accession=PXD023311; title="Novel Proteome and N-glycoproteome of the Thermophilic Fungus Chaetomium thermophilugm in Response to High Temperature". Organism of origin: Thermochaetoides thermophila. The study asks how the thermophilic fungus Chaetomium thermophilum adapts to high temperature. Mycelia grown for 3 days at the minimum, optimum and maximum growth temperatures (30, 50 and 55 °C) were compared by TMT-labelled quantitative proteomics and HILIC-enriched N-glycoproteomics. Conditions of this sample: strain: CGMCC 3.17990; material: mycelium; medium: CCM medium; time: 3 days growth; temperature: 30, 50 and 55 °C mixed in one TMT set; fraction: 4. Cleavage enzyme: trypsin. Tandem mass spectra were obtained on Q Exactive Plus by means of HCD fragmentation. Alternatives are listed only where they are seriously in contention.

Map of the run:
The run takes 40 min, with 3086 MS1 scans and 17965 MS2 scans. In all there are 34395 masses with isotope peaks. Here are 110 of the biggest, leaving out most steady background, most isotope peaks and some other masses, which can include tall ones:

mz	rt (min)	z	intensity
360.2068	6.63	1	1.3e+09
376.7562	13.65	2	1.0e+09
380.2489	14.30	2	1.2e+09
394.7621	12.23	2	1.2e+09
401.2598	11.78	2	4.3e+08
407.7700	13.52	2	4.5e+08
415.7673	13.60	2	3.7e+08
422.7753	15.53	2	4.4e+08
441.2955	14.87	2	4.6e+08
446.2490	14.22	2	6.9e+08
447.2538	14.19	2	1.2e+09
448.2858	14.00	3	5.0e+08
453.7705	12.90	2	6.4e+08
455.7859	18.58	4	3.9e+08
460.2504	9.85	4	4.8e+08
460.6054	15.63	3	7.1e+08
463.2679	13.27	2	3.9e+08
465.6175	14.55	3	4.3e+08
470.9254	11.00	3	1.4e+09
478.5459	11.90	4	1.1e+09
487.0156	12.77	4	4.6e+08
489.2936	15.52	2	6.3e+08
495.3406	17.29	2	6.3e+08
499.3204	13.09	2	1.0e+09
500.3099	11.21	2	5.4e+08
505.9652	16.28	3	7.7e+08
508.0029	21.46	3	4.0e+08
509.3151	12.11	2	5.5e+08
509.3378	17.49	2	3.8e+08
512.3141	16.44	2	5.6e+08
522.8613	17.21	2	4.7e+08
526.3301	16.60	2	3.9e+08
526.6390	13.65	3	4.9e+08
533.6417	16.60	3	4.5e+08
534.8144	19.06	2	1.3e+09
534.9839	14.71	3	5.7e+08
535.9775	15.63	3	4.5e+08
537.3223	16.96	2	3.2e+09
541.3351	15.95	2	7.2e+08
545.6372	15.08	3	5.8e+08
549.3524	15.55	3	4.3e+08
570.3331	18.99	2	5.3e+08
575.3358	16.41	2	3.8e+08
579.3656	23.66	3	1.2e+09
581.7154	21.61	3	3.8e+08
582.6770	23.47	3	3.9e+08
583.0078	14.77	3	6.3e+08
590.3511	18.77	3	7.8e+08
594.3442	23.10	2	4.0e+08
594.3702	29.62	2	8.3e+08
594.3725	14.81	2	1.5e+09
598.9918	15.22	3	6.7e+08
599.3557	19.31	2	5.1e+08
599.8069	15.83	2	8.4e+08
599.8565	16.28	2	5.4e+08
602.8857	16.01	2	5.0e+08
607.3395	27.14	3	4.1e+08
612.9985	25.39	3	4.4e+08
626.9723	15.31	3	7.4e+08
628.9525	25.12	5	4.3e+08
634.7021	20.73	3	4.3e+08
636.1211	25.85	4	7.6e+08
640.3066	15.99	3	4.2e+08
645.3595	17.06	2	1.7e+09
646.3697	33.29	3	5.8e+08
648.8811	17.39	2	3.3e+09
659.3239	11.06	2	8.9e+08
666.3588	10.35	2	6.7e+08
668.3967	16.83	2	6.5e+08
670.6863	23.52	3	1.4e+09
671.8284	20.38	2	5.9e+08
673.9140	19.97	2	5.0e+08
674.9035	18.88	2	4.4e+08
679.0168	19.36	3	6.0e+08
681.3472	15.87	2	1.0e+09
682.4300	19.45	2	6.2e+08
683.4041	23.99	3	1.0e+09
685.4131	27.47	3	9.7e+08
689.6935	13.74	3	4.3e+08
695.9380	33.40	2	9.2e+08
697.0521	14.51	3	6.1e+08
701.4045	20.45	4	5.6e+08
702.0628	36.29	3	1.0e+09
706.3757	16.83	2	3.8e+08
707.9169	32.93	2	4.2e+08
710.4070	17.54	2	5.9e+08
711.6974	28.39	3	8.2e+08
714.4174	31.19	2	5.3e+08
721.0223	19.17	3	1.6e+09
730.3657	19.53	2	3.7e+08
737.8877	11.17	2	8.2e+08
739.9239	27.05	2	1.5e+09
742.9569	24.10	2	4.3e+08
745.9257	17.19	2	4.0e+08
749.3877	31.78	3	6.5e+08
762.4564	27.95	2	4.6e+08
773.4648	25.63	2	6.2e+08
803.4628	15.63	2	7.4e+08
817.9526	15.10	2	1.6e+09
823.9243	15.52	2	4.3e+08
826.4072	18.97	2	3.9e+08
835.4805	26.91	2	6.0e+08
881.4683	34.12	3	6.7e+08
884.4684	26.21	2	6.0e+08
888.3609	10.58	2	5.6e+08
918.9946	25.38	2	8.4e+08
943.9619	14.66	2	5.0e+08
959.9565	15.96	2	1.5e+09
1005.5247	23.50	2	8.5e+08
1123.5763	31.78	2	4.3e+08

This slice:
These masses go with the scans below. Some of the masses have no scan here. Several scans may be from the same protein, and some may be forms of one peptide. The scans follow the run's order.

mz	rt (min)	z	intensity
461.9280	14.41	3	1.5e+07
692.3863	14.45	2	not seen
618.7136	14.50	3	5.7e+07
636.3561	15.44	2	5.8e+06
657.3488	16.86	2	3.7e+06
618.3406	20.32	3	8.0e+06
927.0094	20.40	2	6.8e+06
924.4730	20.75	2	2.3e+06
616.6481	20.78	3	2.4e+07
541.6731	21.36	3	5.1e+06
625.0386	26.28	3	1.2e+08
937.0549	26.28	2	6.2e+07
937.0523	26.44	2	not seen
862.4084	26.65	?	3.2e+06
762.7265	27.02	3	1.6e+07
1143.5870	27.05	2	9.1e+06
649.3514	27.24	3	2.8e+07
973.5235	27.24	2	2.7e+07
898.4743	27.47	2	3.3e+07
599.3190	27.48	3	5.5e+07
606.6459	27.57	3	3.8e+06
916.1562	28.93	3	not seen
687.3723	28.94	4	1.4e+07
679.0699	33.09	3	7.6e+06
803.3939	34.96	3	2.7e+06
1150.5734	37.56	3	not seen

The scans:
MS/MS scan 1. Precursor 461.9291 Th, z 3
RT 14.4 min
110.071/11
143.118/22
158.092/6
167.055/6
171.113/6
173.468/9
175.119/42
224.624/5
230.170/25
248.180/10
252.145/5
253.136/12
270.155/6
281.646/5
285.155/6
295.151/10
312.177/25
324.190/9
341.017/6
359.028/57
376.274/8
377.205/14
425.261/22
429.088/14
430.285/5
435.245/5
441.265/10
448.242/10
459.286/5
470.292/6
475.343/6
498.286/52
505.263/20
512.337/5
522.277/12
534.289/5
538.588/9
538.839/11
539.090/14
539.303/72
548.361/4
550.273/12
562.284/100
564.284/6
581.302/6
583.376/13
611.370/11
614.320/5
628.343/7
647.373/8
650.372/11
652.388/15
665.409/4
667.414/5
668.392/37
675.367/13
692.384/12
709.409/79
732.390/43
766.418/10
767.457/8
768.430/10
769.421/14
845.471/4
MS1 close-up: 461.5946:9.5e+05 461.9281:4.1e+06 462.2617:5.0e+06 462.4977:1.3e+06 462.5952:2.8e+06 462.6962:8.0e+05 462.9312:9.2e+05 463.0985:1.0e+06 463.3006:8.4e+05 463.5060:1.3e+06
Call: (+229.16)-M(+15.99)AGGIGLNIHR (near certain)
Annotated peaks: {"y1": 175.119, "y2": 312.177, "y3": 425.261, "y4": 539.303, "y4++": 270.155, "y5": 652.388, "y6": 709.409, "b1": 377.205, "b2": 448.242, "b3": 505.263, "b4": 562.284, "b5": 675.367, "b6": 732.390, "b7": 845.471, "y1-NH3": 158.092, "y2-NH3": 295.151, "y4-NH3": 522.277, "y6-NH3": 692.384, "b3-CH4SO": 441.265, "b4-CH4SO": 498.286, "b5-CH4SO": 611.370, "b6-CH4SO": 668.392, "a4": 534.289, "a5": 647.373, "internal GI-CO": 143.118, "internal GI": 171.113, "internal GLN": 285.155, "immonium H": 110.071, "intact tag": 230.170}

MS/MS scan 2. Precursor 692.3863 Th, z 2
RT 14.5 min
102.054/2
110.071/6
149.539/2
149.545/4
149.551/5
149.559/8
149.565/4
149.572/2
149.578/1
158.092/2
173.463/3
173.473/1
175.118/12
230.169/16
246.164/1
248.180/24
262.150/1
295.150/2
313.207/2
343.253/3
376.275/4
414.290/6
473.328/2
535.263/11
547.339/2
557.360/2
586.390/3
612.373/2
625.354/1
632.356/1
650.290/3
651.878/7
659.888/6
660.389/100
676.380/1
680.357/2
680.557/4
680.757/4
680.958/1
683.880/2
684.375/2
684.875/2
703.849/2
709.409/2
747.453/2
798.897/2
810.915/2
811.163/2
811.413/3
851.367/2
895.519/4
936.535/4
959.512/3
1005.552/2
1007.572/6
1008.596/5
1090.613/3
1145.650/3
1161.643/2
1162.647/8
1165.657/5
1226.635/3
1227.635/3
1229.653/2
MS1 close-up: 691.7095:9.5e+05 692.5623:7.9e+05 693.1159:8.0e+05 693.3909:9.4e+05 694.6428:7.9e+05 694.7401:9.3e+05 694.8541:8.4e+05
Call: (+229.16)-M(+15.99)AGGIGLNIHR (very likely)
Annotated peaks: {"y1": 175.118, "y6": 709.409, "y9": 936.535, "y10": 1007.572, "b8": 959.512, "y1-NH3": 158.092, "y2-NH3": 295.150, "b8-CH4SO": 895.519, "b9-CH4SO": 1008.596, "prec-CH4SO++": 660.389, "prec-NH3++": 683.880, "immonium H": 110.071, "intact tag": 230.169}

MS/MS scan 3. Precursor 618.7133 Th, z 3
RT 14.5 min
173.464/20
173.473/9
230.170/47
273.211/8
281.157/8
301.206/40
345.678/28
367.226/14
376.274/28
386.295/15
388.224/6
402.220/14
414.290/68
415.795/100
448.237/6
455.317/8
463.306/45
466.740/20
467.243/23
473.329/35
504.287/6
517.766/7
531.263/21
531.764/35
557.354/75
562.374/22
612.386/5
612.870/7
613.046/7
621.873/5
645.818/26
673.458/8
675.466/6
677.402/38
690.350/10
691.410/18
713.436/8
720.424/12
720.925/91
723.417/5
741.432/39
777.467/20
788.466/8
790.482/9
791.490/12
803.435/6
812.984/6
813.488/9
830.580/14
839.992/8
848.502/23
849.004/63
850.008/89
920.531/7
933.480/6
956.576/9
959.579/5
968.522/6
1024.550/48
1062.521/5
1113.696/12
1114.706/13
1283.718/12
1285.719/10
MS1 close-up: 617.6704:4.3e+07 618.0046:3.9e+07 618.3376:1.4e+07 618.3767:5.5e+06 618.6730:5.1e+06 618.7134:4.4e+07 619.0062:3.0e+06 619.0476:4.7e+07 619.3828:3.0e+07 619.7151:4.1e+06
Call: (+229.16)-ALPTEPADK(+229.16)PK(+229.16) (near certain)
Annotated peaks: {"y1": 376.274, "y2": 473.329, "y3": 830.580, "y3++": 415.795, "y6": 1113.696, "y6++": 557.354, "y7++": 621.873, "y9++": 720.925, "y10++": 777.467, "b1": 301.206, "b2": 414.290, "b4": 612.386, "b5": 741.432, "b8": 1024.550, "b9++": 691.410, "y2-H2O": 455.317, "y7-H2O++": 612.870, "b5-H2O": 723.417, "a1": 273.211, "a2": 386.295, "a5": 713.436, "intact tag": 230.170, "y6 isotope": 1114.706}

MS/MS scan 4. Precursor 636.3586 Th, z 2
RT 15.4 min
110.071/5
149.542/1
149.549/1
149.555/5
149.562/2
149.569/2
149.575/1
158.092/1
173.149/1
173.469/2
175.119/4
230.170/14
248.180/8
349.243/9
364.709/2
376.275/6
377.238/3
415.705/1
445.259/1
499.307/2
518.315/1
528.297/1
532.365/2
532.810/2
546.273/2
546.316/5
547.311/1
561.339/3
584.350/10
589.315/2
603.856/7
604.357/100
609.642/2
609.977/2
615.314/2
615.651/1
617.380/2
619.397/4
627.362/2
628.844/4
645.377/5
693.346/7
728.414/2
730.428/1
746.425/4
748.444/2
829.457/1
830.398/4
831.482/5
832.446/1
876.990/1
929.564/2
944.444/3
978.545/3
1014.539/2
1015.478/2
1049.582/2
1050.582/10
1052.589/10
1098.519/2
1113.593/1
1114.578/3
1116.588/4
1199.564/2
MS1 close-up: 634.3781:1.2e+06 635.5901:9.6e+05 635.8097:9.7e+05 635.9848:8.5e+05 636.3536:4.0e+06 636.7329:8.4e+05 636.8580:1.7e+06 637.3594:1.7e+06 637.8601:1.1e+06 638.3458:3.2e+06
Call: (+229.16)-FM(+15.99)ESGVK(+229.16) (very likely)
Annotated peaks: {"y1": 376.275, "y3": 532.365, "y4": 619.397, "y5": 748.444, "b1": 377.238, "y5-H2O": 730.428, "y6-CH4SO": 831.482, "b3-CH4SO": 589.315, "a1": 349.243, "prec-CH4SO++": 604.357, "intact tag": 230.170}
Looks chimeric with: (+229.16)-TGGTVTM(+15.99)ANHFNAWR (3+), giving y1 175.119, b3 445.259, b5 645.377, y5 693.346, b6 746.425, y7 944.444, y8 1015.478

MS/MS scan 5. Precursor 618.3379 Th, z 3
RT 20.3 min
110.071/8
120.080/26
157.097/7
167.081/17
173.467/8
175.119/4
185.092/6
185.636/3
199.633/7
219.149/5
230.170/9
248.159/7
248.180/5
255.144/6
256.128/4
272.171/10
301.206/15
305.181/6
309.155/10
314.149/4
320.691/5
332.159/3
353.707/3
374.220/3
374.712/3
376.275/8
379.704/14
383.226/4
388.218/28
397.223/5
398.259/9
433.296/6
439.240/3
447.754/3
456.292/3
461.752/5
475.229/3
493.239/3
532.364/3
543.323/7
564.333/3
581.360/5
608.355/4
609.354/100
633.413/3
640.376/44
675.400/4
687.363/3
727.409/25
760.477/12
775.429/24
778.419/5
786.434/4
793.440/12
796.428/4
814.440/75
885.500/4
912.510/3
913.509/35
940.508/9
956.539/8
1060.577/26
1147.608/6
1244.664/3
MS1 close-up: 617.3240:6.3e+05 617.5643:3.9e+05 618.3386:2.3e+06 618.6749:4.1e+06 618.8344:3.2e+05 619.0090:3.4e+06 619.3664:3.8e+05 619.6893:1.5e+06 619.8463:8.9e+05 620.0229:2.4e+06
Call: (+229.16)-APPNPSFVSSPSAIPR (near certain)
Annotated peaks: {"y1": 175.119, "y2": 272.171, "y4": 456.292, "y5": 543.323, "y6": 640.376, "y6++": 320.691, "y7": 727.409, "y8": 814.440, "y9": 913.509, "y10": 1060.577, "y11": 1147.608, "y12": 1244.664, "b1": 301.206, "b2": 398.259, "b4": 609.354, "b6": 793.440, "b7": 940.508, "y2-NH3": 255.144, "y8-H2O": 796.428, "b6-H2O": 775.429, "a4": 581.360, "a7": 912.510, "internal PS-CO": 157.097, "internal PS-H2O": 167.081, "internal PS": 185.092, "internal PSA": 256.128, "internal PPN": 309.155, "internal PSF-H2O": 314.149, "internal PSF": 332.159, "internal PPNPS": 493.239, "immonium F": 120.080, "intact tag": 230.170}

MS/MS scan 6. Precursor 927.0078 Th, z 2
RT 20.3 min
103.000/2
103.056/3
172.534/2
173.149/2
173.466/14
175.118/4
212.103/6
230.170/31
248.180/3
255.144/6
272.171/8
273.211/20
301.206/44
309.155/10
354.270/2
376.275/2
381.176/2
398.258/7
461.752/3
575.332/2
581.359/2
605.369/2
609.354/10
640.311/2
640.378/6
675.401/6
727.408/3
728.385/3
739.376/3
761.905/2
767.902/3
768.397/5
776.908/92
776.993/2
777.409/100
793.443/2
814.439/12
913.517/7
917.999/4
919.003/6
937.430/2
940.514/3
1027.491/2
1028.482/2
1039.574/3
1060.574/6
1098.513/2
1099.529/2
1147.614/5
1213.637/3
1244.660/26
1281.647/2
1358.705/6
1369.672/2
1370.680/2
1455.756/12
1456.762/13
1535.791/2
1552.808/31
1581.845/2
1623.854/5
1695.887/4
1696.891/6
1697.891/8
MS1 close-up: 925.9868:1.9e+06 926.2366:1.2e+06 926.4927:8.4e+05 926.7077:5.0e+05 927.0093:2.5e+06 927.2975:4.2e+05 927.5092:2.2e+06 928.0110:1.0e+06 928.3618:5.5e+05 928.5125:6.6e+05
Same neutral mass as scan 5, at another charge and at about the same time. Shared peaks include that scan's y1, y2, y6, y7, y8, y10, y11 and y12.
Call: (+229.16)-APPNPSFVSSPSAIPR (near certain)
Annotated peaks: {"y1": 175.118, "y2": 272.171, "y6": 640.378, "y7": 727.408, "y8": 814.439, "y10": 1060.574, "y11": 1147.614, "y12": 1244.660, "y13": 1358.705, "y14": 1455.756, "y14++": 728.385, "y15": 1552.808, "y15++": 776.908, "b1": 301.206, "b2": 398.258, "b4": 609.354, "b6": 793.443, "b7": 940.514, "b8": 1039.574, "b10": 1213.637, "b14": 1581.845, "y2-NH3": 255.144, "y15-NH3": 1535.791, "y15-H2O++": 767.902, "y15-NH3++": 768.397, "a1": 273.211, "a4": 581.359, "prec-H2O++": 917.999, "internal PN": 212.103, "internal PPN": 309.155, "internal PPNPSF": 640.311, "intact tag": 230.170, "y15++ isotope": 777.409, "y14 isotope": 1456.762}

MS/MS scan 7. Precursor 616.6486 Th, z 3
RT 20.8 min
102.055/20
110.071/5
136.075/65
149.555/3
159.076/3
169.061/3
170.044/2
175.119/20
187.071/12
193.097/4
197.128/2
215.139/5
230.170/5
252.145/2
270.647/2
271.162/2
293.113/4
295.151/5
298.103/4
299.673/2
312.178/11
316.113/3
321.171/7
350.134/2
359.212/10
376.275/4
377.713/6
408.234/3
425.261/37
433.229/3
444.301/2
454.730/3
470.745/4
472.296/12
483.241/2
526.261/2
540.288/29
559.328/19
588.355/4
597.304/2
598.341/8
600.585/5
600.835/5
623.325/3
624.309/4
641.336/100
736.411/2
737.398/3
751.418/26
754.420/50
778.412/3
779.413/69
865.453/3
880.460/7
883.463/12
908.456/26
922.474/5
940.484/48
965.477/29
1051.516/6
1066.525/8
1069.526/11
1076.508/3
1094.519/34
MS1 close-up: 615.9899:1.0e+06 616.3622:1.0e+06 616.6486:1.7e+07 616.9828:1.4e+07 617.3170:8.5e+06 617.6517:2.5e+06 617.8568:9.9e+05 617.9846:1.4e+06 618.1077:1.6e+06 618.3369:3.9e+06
Call: (+229.16)-ELSGYEGEITDLHR (near certain)
Annotated peaks: {"y1": 175.119, "y2": 312.178, "y3": 425.261, "y4": 540.288, "y4++": 270.647, "y5": 641.336, "y5++": 321.171, "y6": 754.420, "y6++": 377.713, "y7": 883.463, "y8": 940.484, "y8++": 470.745, "y9": 1069.526, "b1": 359.212, "b2": 472.296, "b3": 559.328, "b5": 779.413, "b6": 908.456, "b7": 965.477, "b8": 1094.519, "y2-NH3": 295.151, "y3-NH3": 408.234, "y5-H2O": 623.325, "y5-NH3": 624.309, "y6-H2O": 736.411, "y6-NH3": 737.398, "y7-H2O": 865.453, "y7-H2O++": 433.229, "y8-H2O": 922.474, "y9-H2O": 1051.516, "y9-H2O++": 526.261, "b4-H2O": 598.341, "b8-H2O": 1076.508, "a2": 444.301, "a5": 751.418, "a6": 880.460, "a8": 1066.525, "internal EG-CO": 159.076, "internal EG-H2O": 169.061, "internal EG": 187.071, "internal IT-H2O": 197.128, "internal IT": 215.139, "internal YE": 293.113, "internal EGE-H2O": 298.103, "internal EGE": 316.113, "internal GYE": 350.134, "immonium E": 102.055, "immonium H": 110.071, "immonium Y": 136.075, "intact tag": 230.170}

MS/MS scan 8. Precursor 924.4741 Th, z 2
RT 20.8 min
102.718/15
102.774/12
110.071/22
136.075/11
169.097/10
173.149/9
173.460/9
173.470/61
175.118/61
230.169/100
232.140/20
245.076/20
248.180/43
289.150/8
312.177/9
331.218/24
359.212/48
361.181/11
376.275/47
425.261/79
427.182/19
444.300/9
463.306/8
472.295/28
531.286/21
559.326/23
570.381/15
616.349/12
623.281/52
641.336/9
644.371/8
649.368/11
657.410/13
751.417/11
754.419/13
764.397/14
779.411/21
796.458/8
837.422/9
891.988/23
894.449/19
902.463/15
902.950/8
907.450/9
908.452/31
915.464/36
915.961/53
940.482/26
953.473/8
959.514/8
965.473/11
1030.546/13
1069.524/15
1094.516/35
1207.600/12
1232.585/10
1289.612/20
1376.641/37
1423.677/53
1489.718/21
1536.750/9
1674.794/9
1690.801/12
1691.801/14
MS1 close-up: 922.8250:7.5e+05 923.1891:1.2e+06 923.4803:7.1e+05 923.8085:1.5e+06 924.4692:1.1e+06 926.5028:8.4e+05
Same neutral mass as scan 7, in a different charge state and at about the same time. Recurring here: scan 7's b8, y1, y2, y3, y5, y6, y8 and y9.
Call: (+229.16)-ELSGYEGEITDLHR (very likely)
Annotated peaks: {"y1": 175.118, "y2": 312.177, "y3": 425.261, "y5": 641.336, "y6": 754.419, "y8": 940.482, "y9": 1069.524, "y10": 1232.585, "y11": 1289.612, "y12": 1376.641, "y13": 1489.718, "b1": 359.212, "b2": 472.295, "b3": 559.326, "b4": 616.349, "b5": 779.411, "b6": 908.452, "b7": 965.473, "b8": 1094.516, "b9": 1207.600, "b11": 1423.677, "b12": 1536.750, "a1": 331.218, "a2": 444.300, "a5": 751.417, "prec-H2O++": 915.464, "prec-NH3++": 915.961, "immonium H": 110.071, "immonium Y": 136.075, "intact tag": 230.169}

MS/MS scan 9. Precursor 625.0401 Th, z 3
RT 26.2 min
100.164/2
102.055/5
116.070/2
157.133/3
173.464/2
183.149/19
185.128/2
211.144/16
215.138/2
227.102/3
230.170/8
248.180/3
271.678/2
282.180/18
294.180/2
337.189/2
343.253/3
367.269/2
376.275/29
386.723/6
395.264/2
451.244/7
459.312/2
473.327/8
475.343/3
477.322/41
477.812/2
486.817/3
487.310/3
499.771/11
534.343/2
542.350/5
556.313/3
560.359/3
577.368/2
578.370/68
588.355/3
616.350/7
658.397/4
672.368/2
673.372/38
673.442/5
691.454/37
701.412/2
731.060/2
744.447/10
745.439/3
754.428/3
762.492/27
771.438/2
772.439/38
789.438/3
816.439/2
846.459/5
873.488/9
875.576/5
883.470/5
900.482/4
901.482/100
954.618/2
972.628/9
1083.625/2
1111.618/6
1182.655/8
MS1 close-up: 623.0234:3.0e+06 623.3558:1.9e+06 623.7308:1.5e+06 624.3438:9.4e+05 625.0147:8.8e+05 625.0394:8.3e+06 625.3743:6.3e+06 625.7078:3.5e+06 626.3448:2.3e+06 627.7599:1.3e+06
Call: (+229.16)-IGSEGVEPLALTTK(+229.16) (near certain)
Annotated peaks: {"y1": 376.275, "y2": 477.322, "y3": 578.370, "y4": 691.454, "y5": 762.492, "y6": 875.576, "y7": 972.628, "y7++": 486.817, "b1": 343.253, "b3": 487.310, "b4": 616.350, "b5": 673.372, "b6": 772.439, "b7": 901.482, "b9": 1111.618, "b10": 1182.655, "y3-H2O": 560.359, "y4-H2O": 673.442, "y7-H2O": 954.618, "y7-H2O++": 477.812, "b6-H2O": 754.428, "b7-H2O": 883.470, "a3": 459.312, "a4": 588.355, "a6": 744.447, "a7": 873.488, "a9": 1083.625, "internal LA-CO": 157.133, "internal PL-CO": 183.149, "internal LA": 185.128, "internal PL": 211.144, "internal LT": 215.138, "internal EP": 227.102, "internal PLA": 282.180, "internal PLAL": 395.264, "immonium E": 102.055, "intact tag": 230.170}

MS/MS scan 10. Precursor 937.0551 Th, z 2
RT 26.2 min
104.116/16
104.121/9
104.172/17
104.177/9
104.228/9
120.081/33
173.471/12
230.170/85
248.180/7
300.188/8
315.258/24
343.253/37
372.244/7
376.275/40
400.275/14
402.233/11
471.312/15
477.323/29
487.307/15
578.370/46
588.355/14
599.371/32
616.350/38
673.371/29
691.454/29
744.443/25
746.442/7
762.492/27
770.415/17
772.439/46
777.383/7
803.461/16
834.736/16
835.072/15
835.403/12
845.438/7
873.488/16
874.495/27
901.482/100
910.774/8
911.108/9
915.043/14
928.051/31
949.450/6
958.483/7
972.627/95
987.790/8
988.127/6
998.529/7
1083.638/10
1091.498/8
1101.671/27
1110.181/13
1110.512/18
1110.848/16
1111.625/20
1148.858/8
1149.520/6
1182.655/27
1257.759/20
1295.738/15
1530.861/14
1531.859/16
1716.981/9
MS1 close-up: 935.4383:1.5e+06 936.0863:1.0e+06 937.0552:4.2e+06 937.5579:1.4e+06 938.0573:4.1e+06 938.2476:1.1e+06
Same neutral mass as scan 9, in a different charge state and at about the same time. The peaks in common include that scan's b9, b10, y1, y2, y3, y4, y5 and y7.
Call: (+229.16)-IGSEGVEPLALTTK(+229.16) (near certain)
Annotated peaks: {"y1": 376.275, "y2": 477.323, "y3": 578.370, "y4": 691.454, "y5": 762.492, "y7": 972.627, "y8": 1101.671, "y10": 1257.759, "y13": 1530.861, "b1": 343.253, "b2": 400.275, "b3": 487.307, "b4": 616.350, "b5": 673.371, "b6": 772.439, "b7": 901.482, "b8": 998.529, "b9": 1111.625, "b10": 1182.655, "b11": 1295.738, "a1": 315.258, "a4": 588.355, "a6": 744.443, "a7": 873.488, "prec-H2O++": 928.051, "intact tag": 230.170, "y13 isotope": 1531.859}

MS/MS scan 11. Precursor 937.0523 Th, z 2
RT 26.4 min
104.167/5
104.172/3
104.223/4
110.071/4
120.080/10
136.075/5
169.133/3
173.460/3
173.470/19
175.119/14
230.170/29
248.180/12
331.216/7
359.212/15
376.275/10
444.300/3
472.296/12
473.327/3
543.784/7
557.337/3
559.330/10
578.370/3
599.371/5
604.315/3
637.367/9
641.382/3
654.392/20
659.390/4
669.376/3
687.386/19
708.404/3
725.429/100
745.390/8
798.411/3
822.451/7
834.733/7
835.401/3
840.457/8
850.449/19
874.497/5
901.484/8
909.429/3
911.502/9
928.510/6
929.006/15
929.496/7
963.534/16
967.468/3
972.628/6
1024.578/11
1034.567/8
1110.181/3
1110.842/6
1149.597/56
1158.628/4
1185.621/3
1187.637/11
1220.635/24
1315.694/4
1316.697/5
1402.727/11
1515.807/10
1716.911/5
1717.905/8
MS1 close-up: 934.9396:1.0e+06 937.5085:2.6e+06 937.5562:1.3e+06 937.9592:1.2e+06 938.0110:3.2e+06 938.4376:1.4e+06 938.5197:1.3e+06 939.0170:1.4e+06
The same precursor as scan 10 and at about the same time. Shared peaks include scan 10's b7, y1, y3 and y7.
Call: (+229.16)-IGSEGVEPLALTTK(+229.16) (toss-up)
Annotated peaks: {"y1": 376.275, "y3": 578.370, "y7": 972.628, "b7": 901.484, "intact tag": 230.170}

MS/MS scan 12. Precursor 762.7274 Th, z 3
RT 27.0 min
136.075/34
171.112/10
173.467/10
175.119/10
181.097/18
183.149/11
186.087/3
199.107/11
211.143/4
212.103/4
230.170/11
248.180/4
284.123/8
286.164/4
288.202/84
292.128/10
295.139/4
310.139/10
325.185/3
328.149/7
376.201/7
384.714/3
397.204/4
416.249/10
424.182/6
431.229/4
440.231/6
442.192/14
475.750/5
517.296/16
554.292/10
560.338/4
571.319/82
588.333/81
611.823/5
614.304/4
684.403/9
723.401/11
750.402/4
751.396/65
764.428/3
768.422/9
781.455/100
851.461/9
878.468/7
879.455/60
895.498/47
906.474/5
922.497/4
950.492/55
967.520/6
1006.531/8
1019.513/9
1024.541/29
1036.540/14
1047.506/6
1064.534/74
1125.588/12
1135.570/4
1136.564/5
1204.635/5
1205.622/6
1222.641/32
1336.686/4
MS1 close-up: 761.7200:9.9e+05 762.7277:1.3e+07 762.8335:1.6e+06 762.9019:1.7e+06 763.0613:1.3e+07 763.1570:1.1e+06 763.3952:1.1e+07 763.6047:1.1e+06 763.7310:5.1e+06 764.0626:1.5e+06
Call: (+229.16)-WTAYQANPTENPIPADLR (near certain)
Annotated peaks: {"y1": 175.119, "y2": 288.202, "y5": 571.319, "y5++": 286.164, "y6": 684.403, "y7": 781.455, "y8": 895.498, "y9": 1024.541, "y10": 1125.588, "y11": 1222.641, "y11++": 611.823, "y12": 1336.686, "b1": 416.249, "b2": 517.296, "b3": 588.333, "b4": 751.396, "b5": 879.455, "b6": 950.492, "b7": 1064.534, "y5-NH3": 554.292, "y7-NH3": 764.428, "y8-NH3": 878.468, "y9-H2O": 1006.531, "y11-H2O": 1204.635, "y11-NH3": 1205.622, "b7-NH3": 1047.506, "a3": 560.338, "a4": 723.401, "a5": 851.461, "a6": 922.497, "a7": 1036.540, "internal PT-CO": 171.112, "internal PT-H2O": 181.097, "internal PI-CO": 183.149, "internal AN": 186.087, "internal PT": 199.107, "internal PI": 211.143, "internal NP": 212.103, "internal PAD": 284.123, "internal YQ": 292.128, "internal PTE-H2O": 310.139, "internal NPI": 325.185, "internal PTE": 328.149, "internal IPAD": 397.204, "internal NPTE": 442.192, "immonium Y": 136.075, "intact tag": 230.170}

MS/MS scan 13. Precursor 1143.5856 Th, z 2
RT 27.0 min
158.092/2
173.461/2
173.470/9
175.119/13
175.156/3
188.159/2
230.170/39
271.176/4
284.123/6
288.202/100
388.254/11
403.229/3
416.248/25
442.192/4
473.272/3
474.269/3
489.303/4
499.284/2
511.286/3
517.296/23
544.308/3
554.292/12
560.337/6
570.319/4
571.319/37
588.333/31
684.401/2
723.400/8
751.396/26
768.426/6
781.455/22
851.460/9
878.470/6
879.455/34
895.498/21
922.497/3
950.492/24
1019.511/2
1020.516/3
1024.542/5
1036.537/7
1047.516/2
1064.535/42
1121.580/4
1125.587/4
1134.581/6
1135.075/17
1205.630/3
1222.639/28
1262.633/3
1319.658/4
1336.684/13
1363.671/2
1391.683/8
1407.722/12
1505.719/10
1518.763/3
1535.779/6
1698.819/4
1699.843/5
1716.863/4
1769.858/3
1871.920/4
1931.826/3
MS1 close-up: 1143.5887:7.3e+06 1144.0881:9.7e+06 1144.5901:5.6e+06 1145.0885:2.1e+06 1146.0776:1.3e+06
Same neutral mass as scan 12, in a different charge state and at about the same time. Shared peaks include that scan's y5, y6, y7, y8, y9, y10, y11 and y12.
Call: (+229.16)-WTAYQANPTENPIPADLR (near certain)
Annotated peaks: {"y1": 175.119, "y2": 288.202, "y3": 403.229, "y4": 474.269, "y5": 571.319, "y6": 684.401, "y7": 781.455, "y8": 895.498, "y9": 1024.542, "y10": 1125.587, "y11": 1222.639, "y12": 1336.684, "y13": 1407.722, "y14": 1535.779, "b1": 416.248, "b2": 517.296, "b3": 588.333, "b4": 751.396, "b5": 879.455, "b6": 950.492, "b7": 1064.535, "b9": 1262.633, "b10": 1391.683, "b11": 1505.719, "y1-NH3": 158.092, "y2-NH3": 271.176, "y5-NH3": 554.292, "y8-NH3": 878.470, "y12-NH3": 1319.658, "y14-NH3": 1518.763, "b2-H2O": 499.284, "b3-H2O": 570.319, "b7-NH3": 1047.516, "a1": 388.254, "a2": 489.303, "a3": 560.337, "a4": 723.400, "a5": 851.460, "a6": 922.497, "a7": 1036.537, "prec-H2O++": 1134.581, "prec-NH3++": 1135.075, "internal PAD": 284.123, "internal NPTE": 442.192, "intact tag": 230.170}

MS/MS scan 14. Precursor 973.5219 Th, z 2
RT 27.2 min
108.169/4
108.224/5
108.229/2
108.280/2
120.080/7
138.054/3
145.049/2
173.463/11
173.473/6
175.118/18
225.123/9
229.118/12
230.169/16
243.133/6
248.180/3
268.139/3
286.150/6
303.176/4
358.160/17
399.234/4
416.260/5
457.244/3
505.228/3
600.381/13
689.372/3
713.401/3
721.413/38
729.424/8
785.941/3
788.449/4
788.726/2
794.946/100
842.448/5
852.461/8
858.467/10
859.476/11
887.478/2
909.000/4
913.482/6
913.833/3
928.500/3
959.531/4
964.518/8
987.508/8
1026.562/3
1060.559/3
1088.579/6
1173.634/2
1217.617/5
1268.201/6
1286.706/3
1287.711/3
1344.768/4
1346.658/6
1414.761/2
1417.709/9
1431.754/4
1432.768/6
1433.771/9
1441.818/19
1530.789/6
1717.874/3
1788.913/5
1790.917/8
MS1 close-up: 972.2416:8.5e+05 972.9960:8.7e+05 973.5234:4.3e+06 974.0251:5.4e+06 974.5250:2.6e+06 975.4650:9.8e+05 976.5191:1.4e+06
Call: (+42.01)-SIDFPK(+229.16)EEEAIIQR (near certain)
Annotated peaks: {"y1": 175.118, "y2": 303.176, "y3": 416.260, "y5": 600.381, "y6": 729.424, "y7": 858.467, "y8": 987.508, "y9": 1344.768, "y10": 1441.818, "y10++": 721.413, "y11++": 794.946, "y12++": 852.461, "y13++": 909.000, "b2": 243.133, "b3": 358.160, "b4": 505.228, "b6": 959.531, "b7": 1088.579, "b8": 1217.617, "b9": 1346.658, "b10": 1417.709, "b11": 1530.789, "y2-NH3": 286.150, "y3-NH3": 399.234, "y11-H2O++": 785.941, "b2-H2O": 225.123, "prec-H2O++": 964.518, "internal ID": 229.118, "internal PK(+229.16)EE": 713.401, "internal PK(+229.16)EEE": 842.448, "internal PK(+229.16)EEEA": 913.482, "immonium F": 120.080, "intact tag": 230.169, "y7 isotope": 859.476}

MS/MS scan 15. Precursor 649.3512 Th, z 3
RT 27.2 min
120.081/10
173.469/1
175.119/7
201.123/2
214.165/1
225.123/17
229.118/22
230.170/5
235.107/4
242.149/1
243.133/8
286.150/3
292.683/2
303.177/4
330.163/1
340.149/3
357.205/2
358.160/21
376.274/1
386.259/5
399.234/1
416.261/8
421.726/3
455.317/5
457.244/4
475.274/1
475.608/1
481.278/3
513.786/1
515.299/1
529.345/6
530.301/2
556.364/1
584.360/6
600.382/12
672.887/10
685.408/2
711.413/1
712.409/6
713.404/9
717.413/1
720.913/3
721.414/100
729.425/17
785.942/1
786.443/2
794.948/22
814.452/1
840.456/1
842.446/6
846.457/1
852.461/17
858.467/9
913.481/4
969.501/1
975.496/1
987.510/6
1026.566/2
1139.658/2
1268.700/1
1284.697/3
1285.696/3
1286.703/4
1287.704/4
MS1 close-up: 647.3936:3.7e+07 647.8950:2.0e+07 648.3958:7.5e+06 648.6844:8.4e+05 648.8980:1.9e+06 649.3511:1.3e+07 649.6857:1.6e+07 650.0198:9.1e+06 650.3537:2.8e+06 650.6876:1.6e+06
Same neutral mass as scan 14, at another charge and at about the same time. Shared peaks include scan 14's y3, y5, y6, y7, y8, y10++, y11++ and y12++.
Call: (+42.01)-SIDFPK(+229.16)EEEAIIQR (near certain)
Annotated peaks: {"y1": 175.119, "y2": 303.177, "y3": 416.261, "y4": 529.345, "y5": 600.382, "y6": 729.425, "y7": 858.467, "y8": 987.510, "y9++": 672.887, "y10++": 721.414, "y11++": 794.948, "y11+++": 530.301, "y12++": 852.461, "b2": 243.133, "b3": 358.160, "y2-NH3": 286.150, "y3-NH3": 399.234, "y6-H2O": 711.413, "y7-H2O": 840.456, "y8-H2O": 969.501, "y11-H2O++": 785.942, "b2-H2O": 225.123, "b3-H2O": 340.149, "a3": 330.163, "internal ID-CO": 201.123, "internal ID": 229.118, "internal IQ": 242.149, "internal PK(+229.16)": 455.317, "internal PK(+229.16)E": 584.360, "internal PK(+229.16)EE": 713.404, "internal DFPK(+229.16)": 717.413, "internal PK(+229.16)EEE": 842.446, "internal PK(+229.16)EEEA": 913.481, "immonium F": 120.081, "intact tag": 230.170, "y11-H2O++ isotope": 786.443}

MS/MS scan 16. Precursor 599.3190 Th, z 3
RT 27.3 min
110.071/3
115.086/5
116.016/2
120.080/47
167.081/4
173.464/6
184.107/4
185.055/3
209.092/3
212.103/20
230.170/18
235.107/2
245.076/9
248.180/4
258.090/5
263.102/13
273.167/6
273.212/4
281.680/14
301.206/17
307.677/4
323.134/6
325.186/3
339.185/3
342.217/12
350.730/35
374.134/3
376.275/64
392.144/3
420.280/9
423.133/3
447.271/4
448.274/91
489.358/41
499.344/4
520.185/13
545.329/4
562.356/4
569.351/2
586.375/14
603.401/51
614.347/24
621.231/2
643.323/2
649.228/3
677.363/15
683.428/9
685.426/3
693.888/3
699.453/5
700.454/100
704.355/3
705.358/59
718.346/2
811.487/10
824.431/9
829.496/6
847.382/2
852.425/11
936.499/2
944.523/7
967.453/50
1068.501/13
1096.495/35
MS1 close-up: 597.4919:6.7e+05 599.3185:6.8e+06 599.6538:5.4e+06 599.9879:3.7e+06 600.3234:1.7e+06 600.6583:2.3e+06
Call: (+229.16)-AFPC(+57.02)FDEPNLK(+229.16) (near certain)
Annotated peaks: {"y1": 376.275, "y2": 489.358, "y3": 603.401, "y4": 700.454, "y4++": 350.730, "y5": 829.496, "y6": 944.523, "b1": 301.206, "b2": 448.274, "b3": 545.329, "b4": 705.358, "b5": 852.425, "b6": 967.453, "b7": 1096.495, "y3-NH3": 586.375, "y4-NH3": 683.428, "y4-NH3++": 342.217, "y5-H2O": 811.487, "a1": 273.212, "a2": 420.280, "a4": 677.363, "a5": 824.431, "a7": 1068.501, "internal PN-CO": 184.107, "internal PN": 212.103, "internal FD-CO": 235.107, "internal DE": 245.076, "internal PC(+57.02)": 258.090, "internal FD": 263.102, "internal PNL": 325.186, "internal FDE-H2O": 374.134, "internal FDE": 392.144, "internal C(+57.02)FD": 423.133, "internal PC(+57.02)FD": 520.185, "internal PC(+57.02)FDE": 649.228, "immonium F": 120.080, "intact tag": 230.170}

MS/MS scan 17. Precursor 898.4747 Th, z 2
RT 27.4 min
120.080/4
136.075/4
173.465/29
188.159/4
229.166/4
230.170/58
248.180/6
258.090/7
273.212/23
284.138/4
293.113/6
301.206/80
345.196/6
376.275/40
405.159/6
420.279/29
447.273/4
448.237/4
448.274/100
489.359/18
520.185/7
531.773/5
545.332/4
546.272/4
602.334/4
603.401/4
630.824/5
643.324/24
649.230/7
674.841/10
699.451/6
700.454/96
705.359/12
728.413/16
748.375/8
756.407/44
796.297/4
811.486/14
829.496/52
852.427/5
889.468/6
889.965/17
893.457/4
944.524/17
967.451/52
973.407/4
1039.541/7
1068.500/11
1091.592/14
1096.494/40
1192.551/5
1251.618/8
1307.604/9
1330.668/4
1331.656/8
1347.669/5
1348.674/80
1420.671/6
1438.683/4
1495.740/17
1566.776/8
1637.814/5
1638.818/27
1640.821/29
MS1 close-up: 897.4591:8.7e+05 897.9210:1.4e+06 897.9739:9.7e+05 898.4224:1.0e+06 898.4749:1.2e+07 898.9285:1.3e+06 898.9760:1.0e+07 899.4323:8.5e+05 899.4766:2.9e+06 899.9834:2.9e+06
Same neutral mass as scan 16, in a different charge state and at about the same time. The peaks in common include that scan's b6, b7, y1, y2, y3, y4, y5 and y6.
Call: (+229.16)-AFPC(+57.02)FDEPNLK(+229.16) (near certain)
Annotated peaks: {"y1": 376.275, "y2": 489.359, "y3": 603.401, "y4": 700.454, "y5": 829.496, "y6": 944.524, "y7": 1091.592, "y8": 1251.618, "y9": 1348.674, "y9++": 674.841, "y10": 1495.740, "y10++": 748.375, "b1": 301.206, "b2": 448.274, "b3": 545.332, "b4": 705.359, "b5": 852.427, "b6": 967.451, "b7": 1096.494, "b10": 1420.671, "y5-H2O": 811.486, "y9-H2O": 1330.668, "y9-NH3": 1331.656, "a1": 273.212, "a2": 420.279, "a7": 1068.500, "prec-H2O++": 889.468, "prec-NH3++": 889.965, "internal PC(+57.02)": 258.090, "internal FPC(+57.02)": 405.159, "internal PC(+57.02)FD": 520.185, "internal PC(+57.02)FDE": 649.230, "immonium F": 120.080, "intact tag": 230.170}

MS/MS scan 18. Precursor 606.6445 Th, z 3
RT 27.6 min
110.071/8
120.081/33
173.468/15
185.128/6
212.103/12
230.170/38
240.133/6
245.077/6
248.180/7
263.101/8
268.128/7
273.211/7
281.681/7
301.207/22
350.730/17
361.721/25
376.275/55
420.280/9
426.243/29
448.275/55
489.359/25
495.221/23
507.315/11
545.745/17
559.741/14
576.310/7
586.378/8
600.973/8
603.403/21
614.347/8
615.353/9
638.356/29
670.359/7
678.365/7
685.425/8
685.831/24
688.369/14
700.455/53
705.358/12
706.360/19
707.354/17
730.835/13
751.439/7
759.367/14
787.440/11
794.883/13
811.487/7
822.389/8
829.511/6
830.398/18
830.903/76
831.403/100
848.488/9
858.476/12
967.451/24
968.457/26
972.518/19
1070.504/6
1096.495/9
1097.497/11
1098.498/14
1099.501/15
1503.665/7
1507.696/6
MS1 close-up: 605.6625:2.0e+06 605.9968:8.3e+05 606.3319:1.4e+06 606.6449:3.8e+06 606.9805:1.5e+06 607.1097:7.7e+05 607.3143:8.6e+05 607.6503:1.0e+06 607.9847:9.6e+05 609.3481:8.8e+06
Compared with scan 16, this peptide measures about 21.98 Da heavier. The peaks in common include that scan's b2, b4, b6, y1, y2, y3, y4 and y4++.
Call: (+229.16)-AFPC(+57.02)FDEPNLK(+229.16) with a sodium ion in place of a proton (+21.982 Da) (unlocalised) (very likely)
Annotated peaks: {"y1": 376.275, "y2": 489.359, "y3": 603.403, "y4": 700.455, "y4++": 350.730, "y5++": 426.243, "y9++": 685.831, "y10++": 759.367, "b1": 301.207, "b2": 448.275, "b4": 705.358, "b6": 967.451, "y3-NH3": 586.378, "a1": 273.211, "a2": 420.280, "prec-NH3+++": 600.973, "immonium F": 120.081, "intact tag": 230.170, "b6 isotope": 968.457}

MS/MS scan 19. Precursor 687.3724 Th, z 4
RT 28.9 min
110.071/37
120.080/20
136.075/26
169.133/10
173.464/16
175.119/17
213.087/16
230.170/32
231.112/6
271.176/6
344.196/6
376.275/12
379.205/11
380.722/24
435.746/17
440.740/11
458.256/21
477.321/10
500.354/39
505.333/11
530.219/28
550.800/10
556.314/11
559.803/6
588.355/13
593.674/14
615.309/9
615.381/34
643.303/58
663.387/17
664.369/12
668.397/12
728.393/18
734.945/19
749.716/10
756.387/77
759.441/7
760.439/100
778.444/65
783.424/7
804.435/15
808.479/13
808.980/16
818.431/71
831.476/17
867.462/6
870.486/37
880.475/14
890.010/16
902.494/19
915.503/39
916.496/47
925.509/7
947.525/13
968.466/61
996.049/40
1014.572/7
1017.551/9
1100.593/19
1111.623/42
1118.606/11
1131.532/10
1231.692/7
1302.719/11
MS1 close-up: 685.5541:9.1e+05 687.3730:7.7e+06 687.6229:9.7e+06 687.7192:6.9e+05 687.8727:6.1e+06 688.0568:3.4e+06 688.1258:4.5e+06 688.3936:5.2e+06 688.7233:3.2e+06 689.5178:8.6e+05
Call: (+42.01)-TDRDILPDYFK(+229.16)PVHYDLVIR (near certain)
Annotated peaks: {"y1": 175.119, "y4": 500.354, "y5": 615.381, "y6": 778.444, "y7": 915.503, "y7++": 458.256, "y8": 1014.572, "y9": 1111.623, "y9++": 556.314, "y10++": 734.945, "y11++": 808.479, "y12++": 890.010, "y12+++": 593.674, "y13++": 947.525, "y14++": 996.049, "y14+++": 664.369, "b4": 530.219, "b5": 643.303, "b6": 756.387, "b8": 968.466, "b9": 1131.532, "b11++": 818.431, "b13++": 916.496, "b16+++": 749.716, "y2-NH3": 271.176, "y6-H2O": 760.439, "y6-H2O++": 380.722, "a5": 615.309, "a6": 728.393, "internal PD": 213.087, "internal FK(+229.16)": 505.333, "internal YFK(+229.16)": 668.397, "internal DYFK(+229.16)": 783.424, "internal PDYFK(+229.16)": 880.475, "immonium H": 110.071, "immonium F": 120.080, "immonium Y": 136.075, "intact tag": 230.170, "y11++ isotope": 808.980}

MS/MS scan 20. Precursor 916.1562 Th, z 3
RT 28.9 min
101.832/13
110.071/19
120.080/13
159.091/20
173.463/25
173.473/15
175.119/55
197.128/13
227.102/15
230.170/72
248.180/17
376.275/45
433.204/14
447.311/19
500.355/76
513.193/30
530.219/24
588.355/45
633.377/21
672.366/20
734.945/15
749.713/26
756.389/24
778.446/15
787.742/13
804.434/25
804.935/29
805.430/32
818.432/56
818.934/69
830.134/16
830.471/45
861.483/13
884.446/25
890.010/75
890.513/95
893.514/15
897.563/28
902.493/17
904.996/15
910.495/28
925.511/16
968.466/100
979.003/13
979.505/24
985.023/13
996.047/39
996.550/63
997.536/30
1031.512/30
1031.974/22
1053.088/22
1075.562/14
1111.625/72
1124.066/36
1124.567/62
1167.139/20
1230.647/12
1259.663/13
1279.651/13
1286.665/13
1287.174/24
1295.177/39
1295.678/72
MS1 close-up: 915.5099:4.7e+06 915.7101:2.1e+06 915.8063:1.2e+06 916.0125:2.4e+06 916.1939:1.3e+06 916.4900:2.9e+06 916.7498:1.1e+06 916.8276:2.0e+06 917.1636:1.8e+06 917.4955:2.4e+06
Same neutral mass as scan 19, at another charge and at about the same time. Recurring here: scan 19's b11++, y1, y4, y6, y9, y10++, y12++ and y14++.
Call: (+42.01)-TDRDILPDYFK(+229.16)PVHYDLVIR (very likely)
Annotated peaks: {"y1": 175.119, "y4": 500.355, "y6": 778.446, "y9": 1111.625, "y10++": 734.945, "y12++": 890.010, "y14++": 996.047, "y18+++": 830.134, "b4": 530.219, "b6": 756.389, "b8": 968.466, "b11++": 818.432, "b14++": 985.023, "b16++": 1124.066, "y8-NH3": 997.536, "b4-NH3": 513.193, "prec-NH3+++": 910.495, "immonium H": 110.071, "immonium F": 120.080, "intact tag": 230.170, "b11++ isotope": 818.934, "y18+++ isotope": 830.471, "y12++ isotope": 890.513, "y14++ isotope": 996.550, "b16++ isotope": 1124.567}

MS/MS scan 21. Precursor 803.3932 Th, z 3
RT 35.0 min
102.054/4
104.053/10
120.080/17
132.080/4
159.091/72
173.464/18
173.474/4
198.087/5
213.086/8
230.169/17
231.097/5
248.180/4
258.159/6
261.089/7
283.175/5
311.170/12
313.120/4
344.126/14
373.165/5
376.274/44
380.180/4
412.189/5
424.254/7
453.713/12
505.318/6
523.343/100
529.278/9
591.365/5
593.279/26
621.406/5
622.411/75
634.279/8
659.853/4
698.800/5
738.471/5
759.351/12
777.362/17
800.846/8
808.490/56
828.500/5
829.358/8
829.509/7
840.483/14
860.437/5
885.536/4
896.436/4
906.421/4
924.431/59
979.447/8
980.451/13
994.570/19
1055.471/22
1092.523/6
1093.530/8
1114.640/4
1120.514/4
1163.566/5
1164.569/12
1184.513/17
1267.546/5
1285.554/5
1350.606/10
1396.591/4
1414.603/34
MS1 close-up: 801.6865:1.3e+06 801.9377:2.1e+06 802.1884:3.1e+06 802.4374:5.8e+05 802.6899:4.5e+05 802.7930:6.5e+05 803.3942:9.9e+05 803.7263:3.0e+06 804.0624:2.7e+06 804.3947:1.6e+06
Call: (+229.16)-TM(+15.99)DPSFMETEWWVFK(+229.16) (near certain)
Annotated peaks: {"y1": 376.274, "y2": 523.343, "y3": 622.411, "y4": 808.490, "y5": 994.570, "b3": 593.279, "b5": 777.362, "b6": 924.431, "b7": 1055.471, "b8": 1184.513, "b9": 1285.554, "b10": 1414.603, "b3-CH4SO": 529.278, "b5-H2O": 759.351, "b6-CH4SO": 860.437, "b6-H2O": 906.421, "b8-CH4SO": 1120.514, "b9-H2O": 1267.546, "b10-CH4SO": 1350.606, "b10-H2O": 1396.591, "a6": 896.436, "internal DP": 213.086, "internal ET": 231.097, "internal ME": 261.089, "internal WW": 373.165, "immonium E": 102.054, "immonium M": 104.053, "immonium F": 120.080, "immonium W": 159.091, "intact tag": 230.169}

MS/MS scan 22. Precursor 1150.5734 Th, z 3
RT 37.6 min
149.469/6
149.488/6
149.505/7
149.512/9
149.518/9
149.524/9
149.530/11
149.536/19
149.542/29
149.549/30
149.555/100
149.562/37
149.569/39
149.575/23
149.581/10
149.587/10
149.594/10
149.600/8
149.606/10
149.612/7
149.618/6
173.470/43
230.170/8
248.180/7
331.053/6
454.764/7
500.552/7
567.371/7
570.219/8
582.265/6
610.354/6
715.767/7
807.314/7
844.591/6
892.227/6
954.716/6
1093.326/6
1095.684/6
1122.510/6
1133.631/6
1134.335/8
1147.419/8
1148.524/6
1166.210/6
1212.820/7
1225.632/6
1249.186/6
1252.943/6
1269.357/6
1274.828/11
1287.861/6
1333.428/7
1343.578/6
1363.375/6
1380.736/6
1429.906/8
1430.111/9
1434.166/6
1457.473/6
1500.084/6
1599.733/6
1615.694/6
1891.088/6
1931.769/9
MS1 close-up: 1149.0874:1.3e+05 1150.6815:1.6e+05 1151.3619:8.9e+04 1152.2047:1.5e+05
Call: no reliable match

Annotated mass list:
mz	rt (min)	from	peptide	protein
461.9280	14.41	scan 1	(+229.16)-M(+15.99)AGGIGLNIHR	Ribonucleoside-diphosphate reductase (G0RYL1)
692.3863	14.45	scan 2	(+229.16)-M(+15.99)AGGIGLNIHR	Ribonucleoside-diphosphate reductase (G0RYL1)
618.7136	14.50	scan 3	(+229.16)-ALPTEPADK(+229.16)PK(+229.16)	Ribonucleoside-diphosphate reductase (G0RYL1)
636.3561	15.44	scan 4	(+229.16)-FM(+15.99)ESGVK(+229.16)	Isoleucine--tRNA ligase, cytoplasmic (G0RYN8)
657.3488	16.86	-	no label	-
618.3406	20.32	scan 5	(+229.16)-APPNPSFVSSPSAIPR	Ribonucleoside-diphosphate reductase (G0RYL1)
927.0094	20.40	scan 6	(+229.16)-APPNPSFVSSPSAIPR	Ribonucleoside-diphosphate reductase (G0RYL1)
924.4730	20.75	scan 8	(+229.16)-ELSGYEGEITDLHR	Isoleucine--tRNA ligase, cytoplasmic (G0RYN8)
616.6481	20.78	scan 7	(+229.16)-ELSGYEGEITDLHR	Isoleucine--tRNA ligase, cytoplasmic (G0RYN8)
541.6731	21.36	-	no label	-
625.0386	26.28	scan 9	(+229.16)-IGSEGVEPLALTTK(+229.16)	Aminopeptidase (G0S3C8)
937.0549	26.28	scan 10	(+229.16)-IGSEGVEPLALTTK(+229.16)	Aminopeptidase (G0S3C8)
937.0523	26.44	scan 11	(+229.16)-IGSEGVEPLALTTK(+229.16) (uncertain)	Aminopeptidase (G0S3C8), if the peptide is right
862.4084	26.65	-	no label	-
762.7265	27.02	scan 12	(+229.16)-WTAYQANPTENPIPADLR	Aminopeptidase (G0S3C8)
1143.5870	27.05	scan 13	(+229.16)-WTAYQANPTENPIPADLR	Aminopeptidase (G0S3C8)
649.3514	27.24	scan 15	(+42.01)-SIDFPK(+229.16)EEEAIIQR	Isoleucine--tRNA ligase, cytoplasmic (G0RYN8)
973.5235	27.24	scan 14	(+42.01)-SIDFPK(+229.16)EEEAIIQR	Isoleucine--tRNA ligase, cytoplasmic (G0RYN8)
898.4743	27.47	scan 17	(+229.16)-AFPC(+57.02)FDEPNLK(+229.16)	Aminopeptidase (G0S3C8)
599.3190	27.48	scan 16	(+229.16)-AFPC(+57.02)FDEPNLK(+229.16)	Aminopeptidase (G0S3C8)
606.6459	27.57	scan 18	(+229.16)-AFPC(+57.02)FDEPNLK(+229.16), carrying a sodium ion in place of a proton (+21.982 Da) at an undetermined site	Aminopeptidase (G0S3C8)
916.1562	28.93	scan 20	(+42.01)-TDRDILPDYFK(+229.16)PVHYDLVIR	Aminopeptidase (G0S3C8)
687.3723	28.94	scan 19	(+42.01)-TDRDILPDYFK(+229.16)PVHYDLVIR	Aminopeptidase (G0S3C8)
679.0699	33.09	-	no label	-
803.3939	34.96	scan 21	(+229.16)-TM(+15.99)DPSFMETEWWVFK(+229.16)	Isoleucine--tRNA ligase, cytoplasmic (G0RYN8)
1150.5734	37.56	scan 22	no label	-

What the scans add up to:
- Scans 1, 2, 3, 5 and 6: 3 peptides of Ribonucleoside-diphosphate reductase (CTHT_0007080, G0RYL1, Chaetomium thermophilum). These scans cover residues 244-254, 777-792 and 848-858 of its 910 residues.
- Scans 4, 7, 8, 14, 15 and 21: 4 peptides of Isoleucine--tRNA ligase, cytoplasmic (CTHT_0007350, G0RYN8, Chaetomium thermophilum). These scans cover residues 2-15, 144-158, 485-498 and 638-644 of its 2313 residues.
- Scans 9, 10, 12, 13, 16, 17, 18, 19 and 20: 4 peptides of Aminopeptidase (CTHT_0020550, G0S3C8, Chaetomium thermophilum). These scans cover residues 2-21, 150-160, 513-526 and 687-704 of its 884 residues. Scan 11 may belong here too.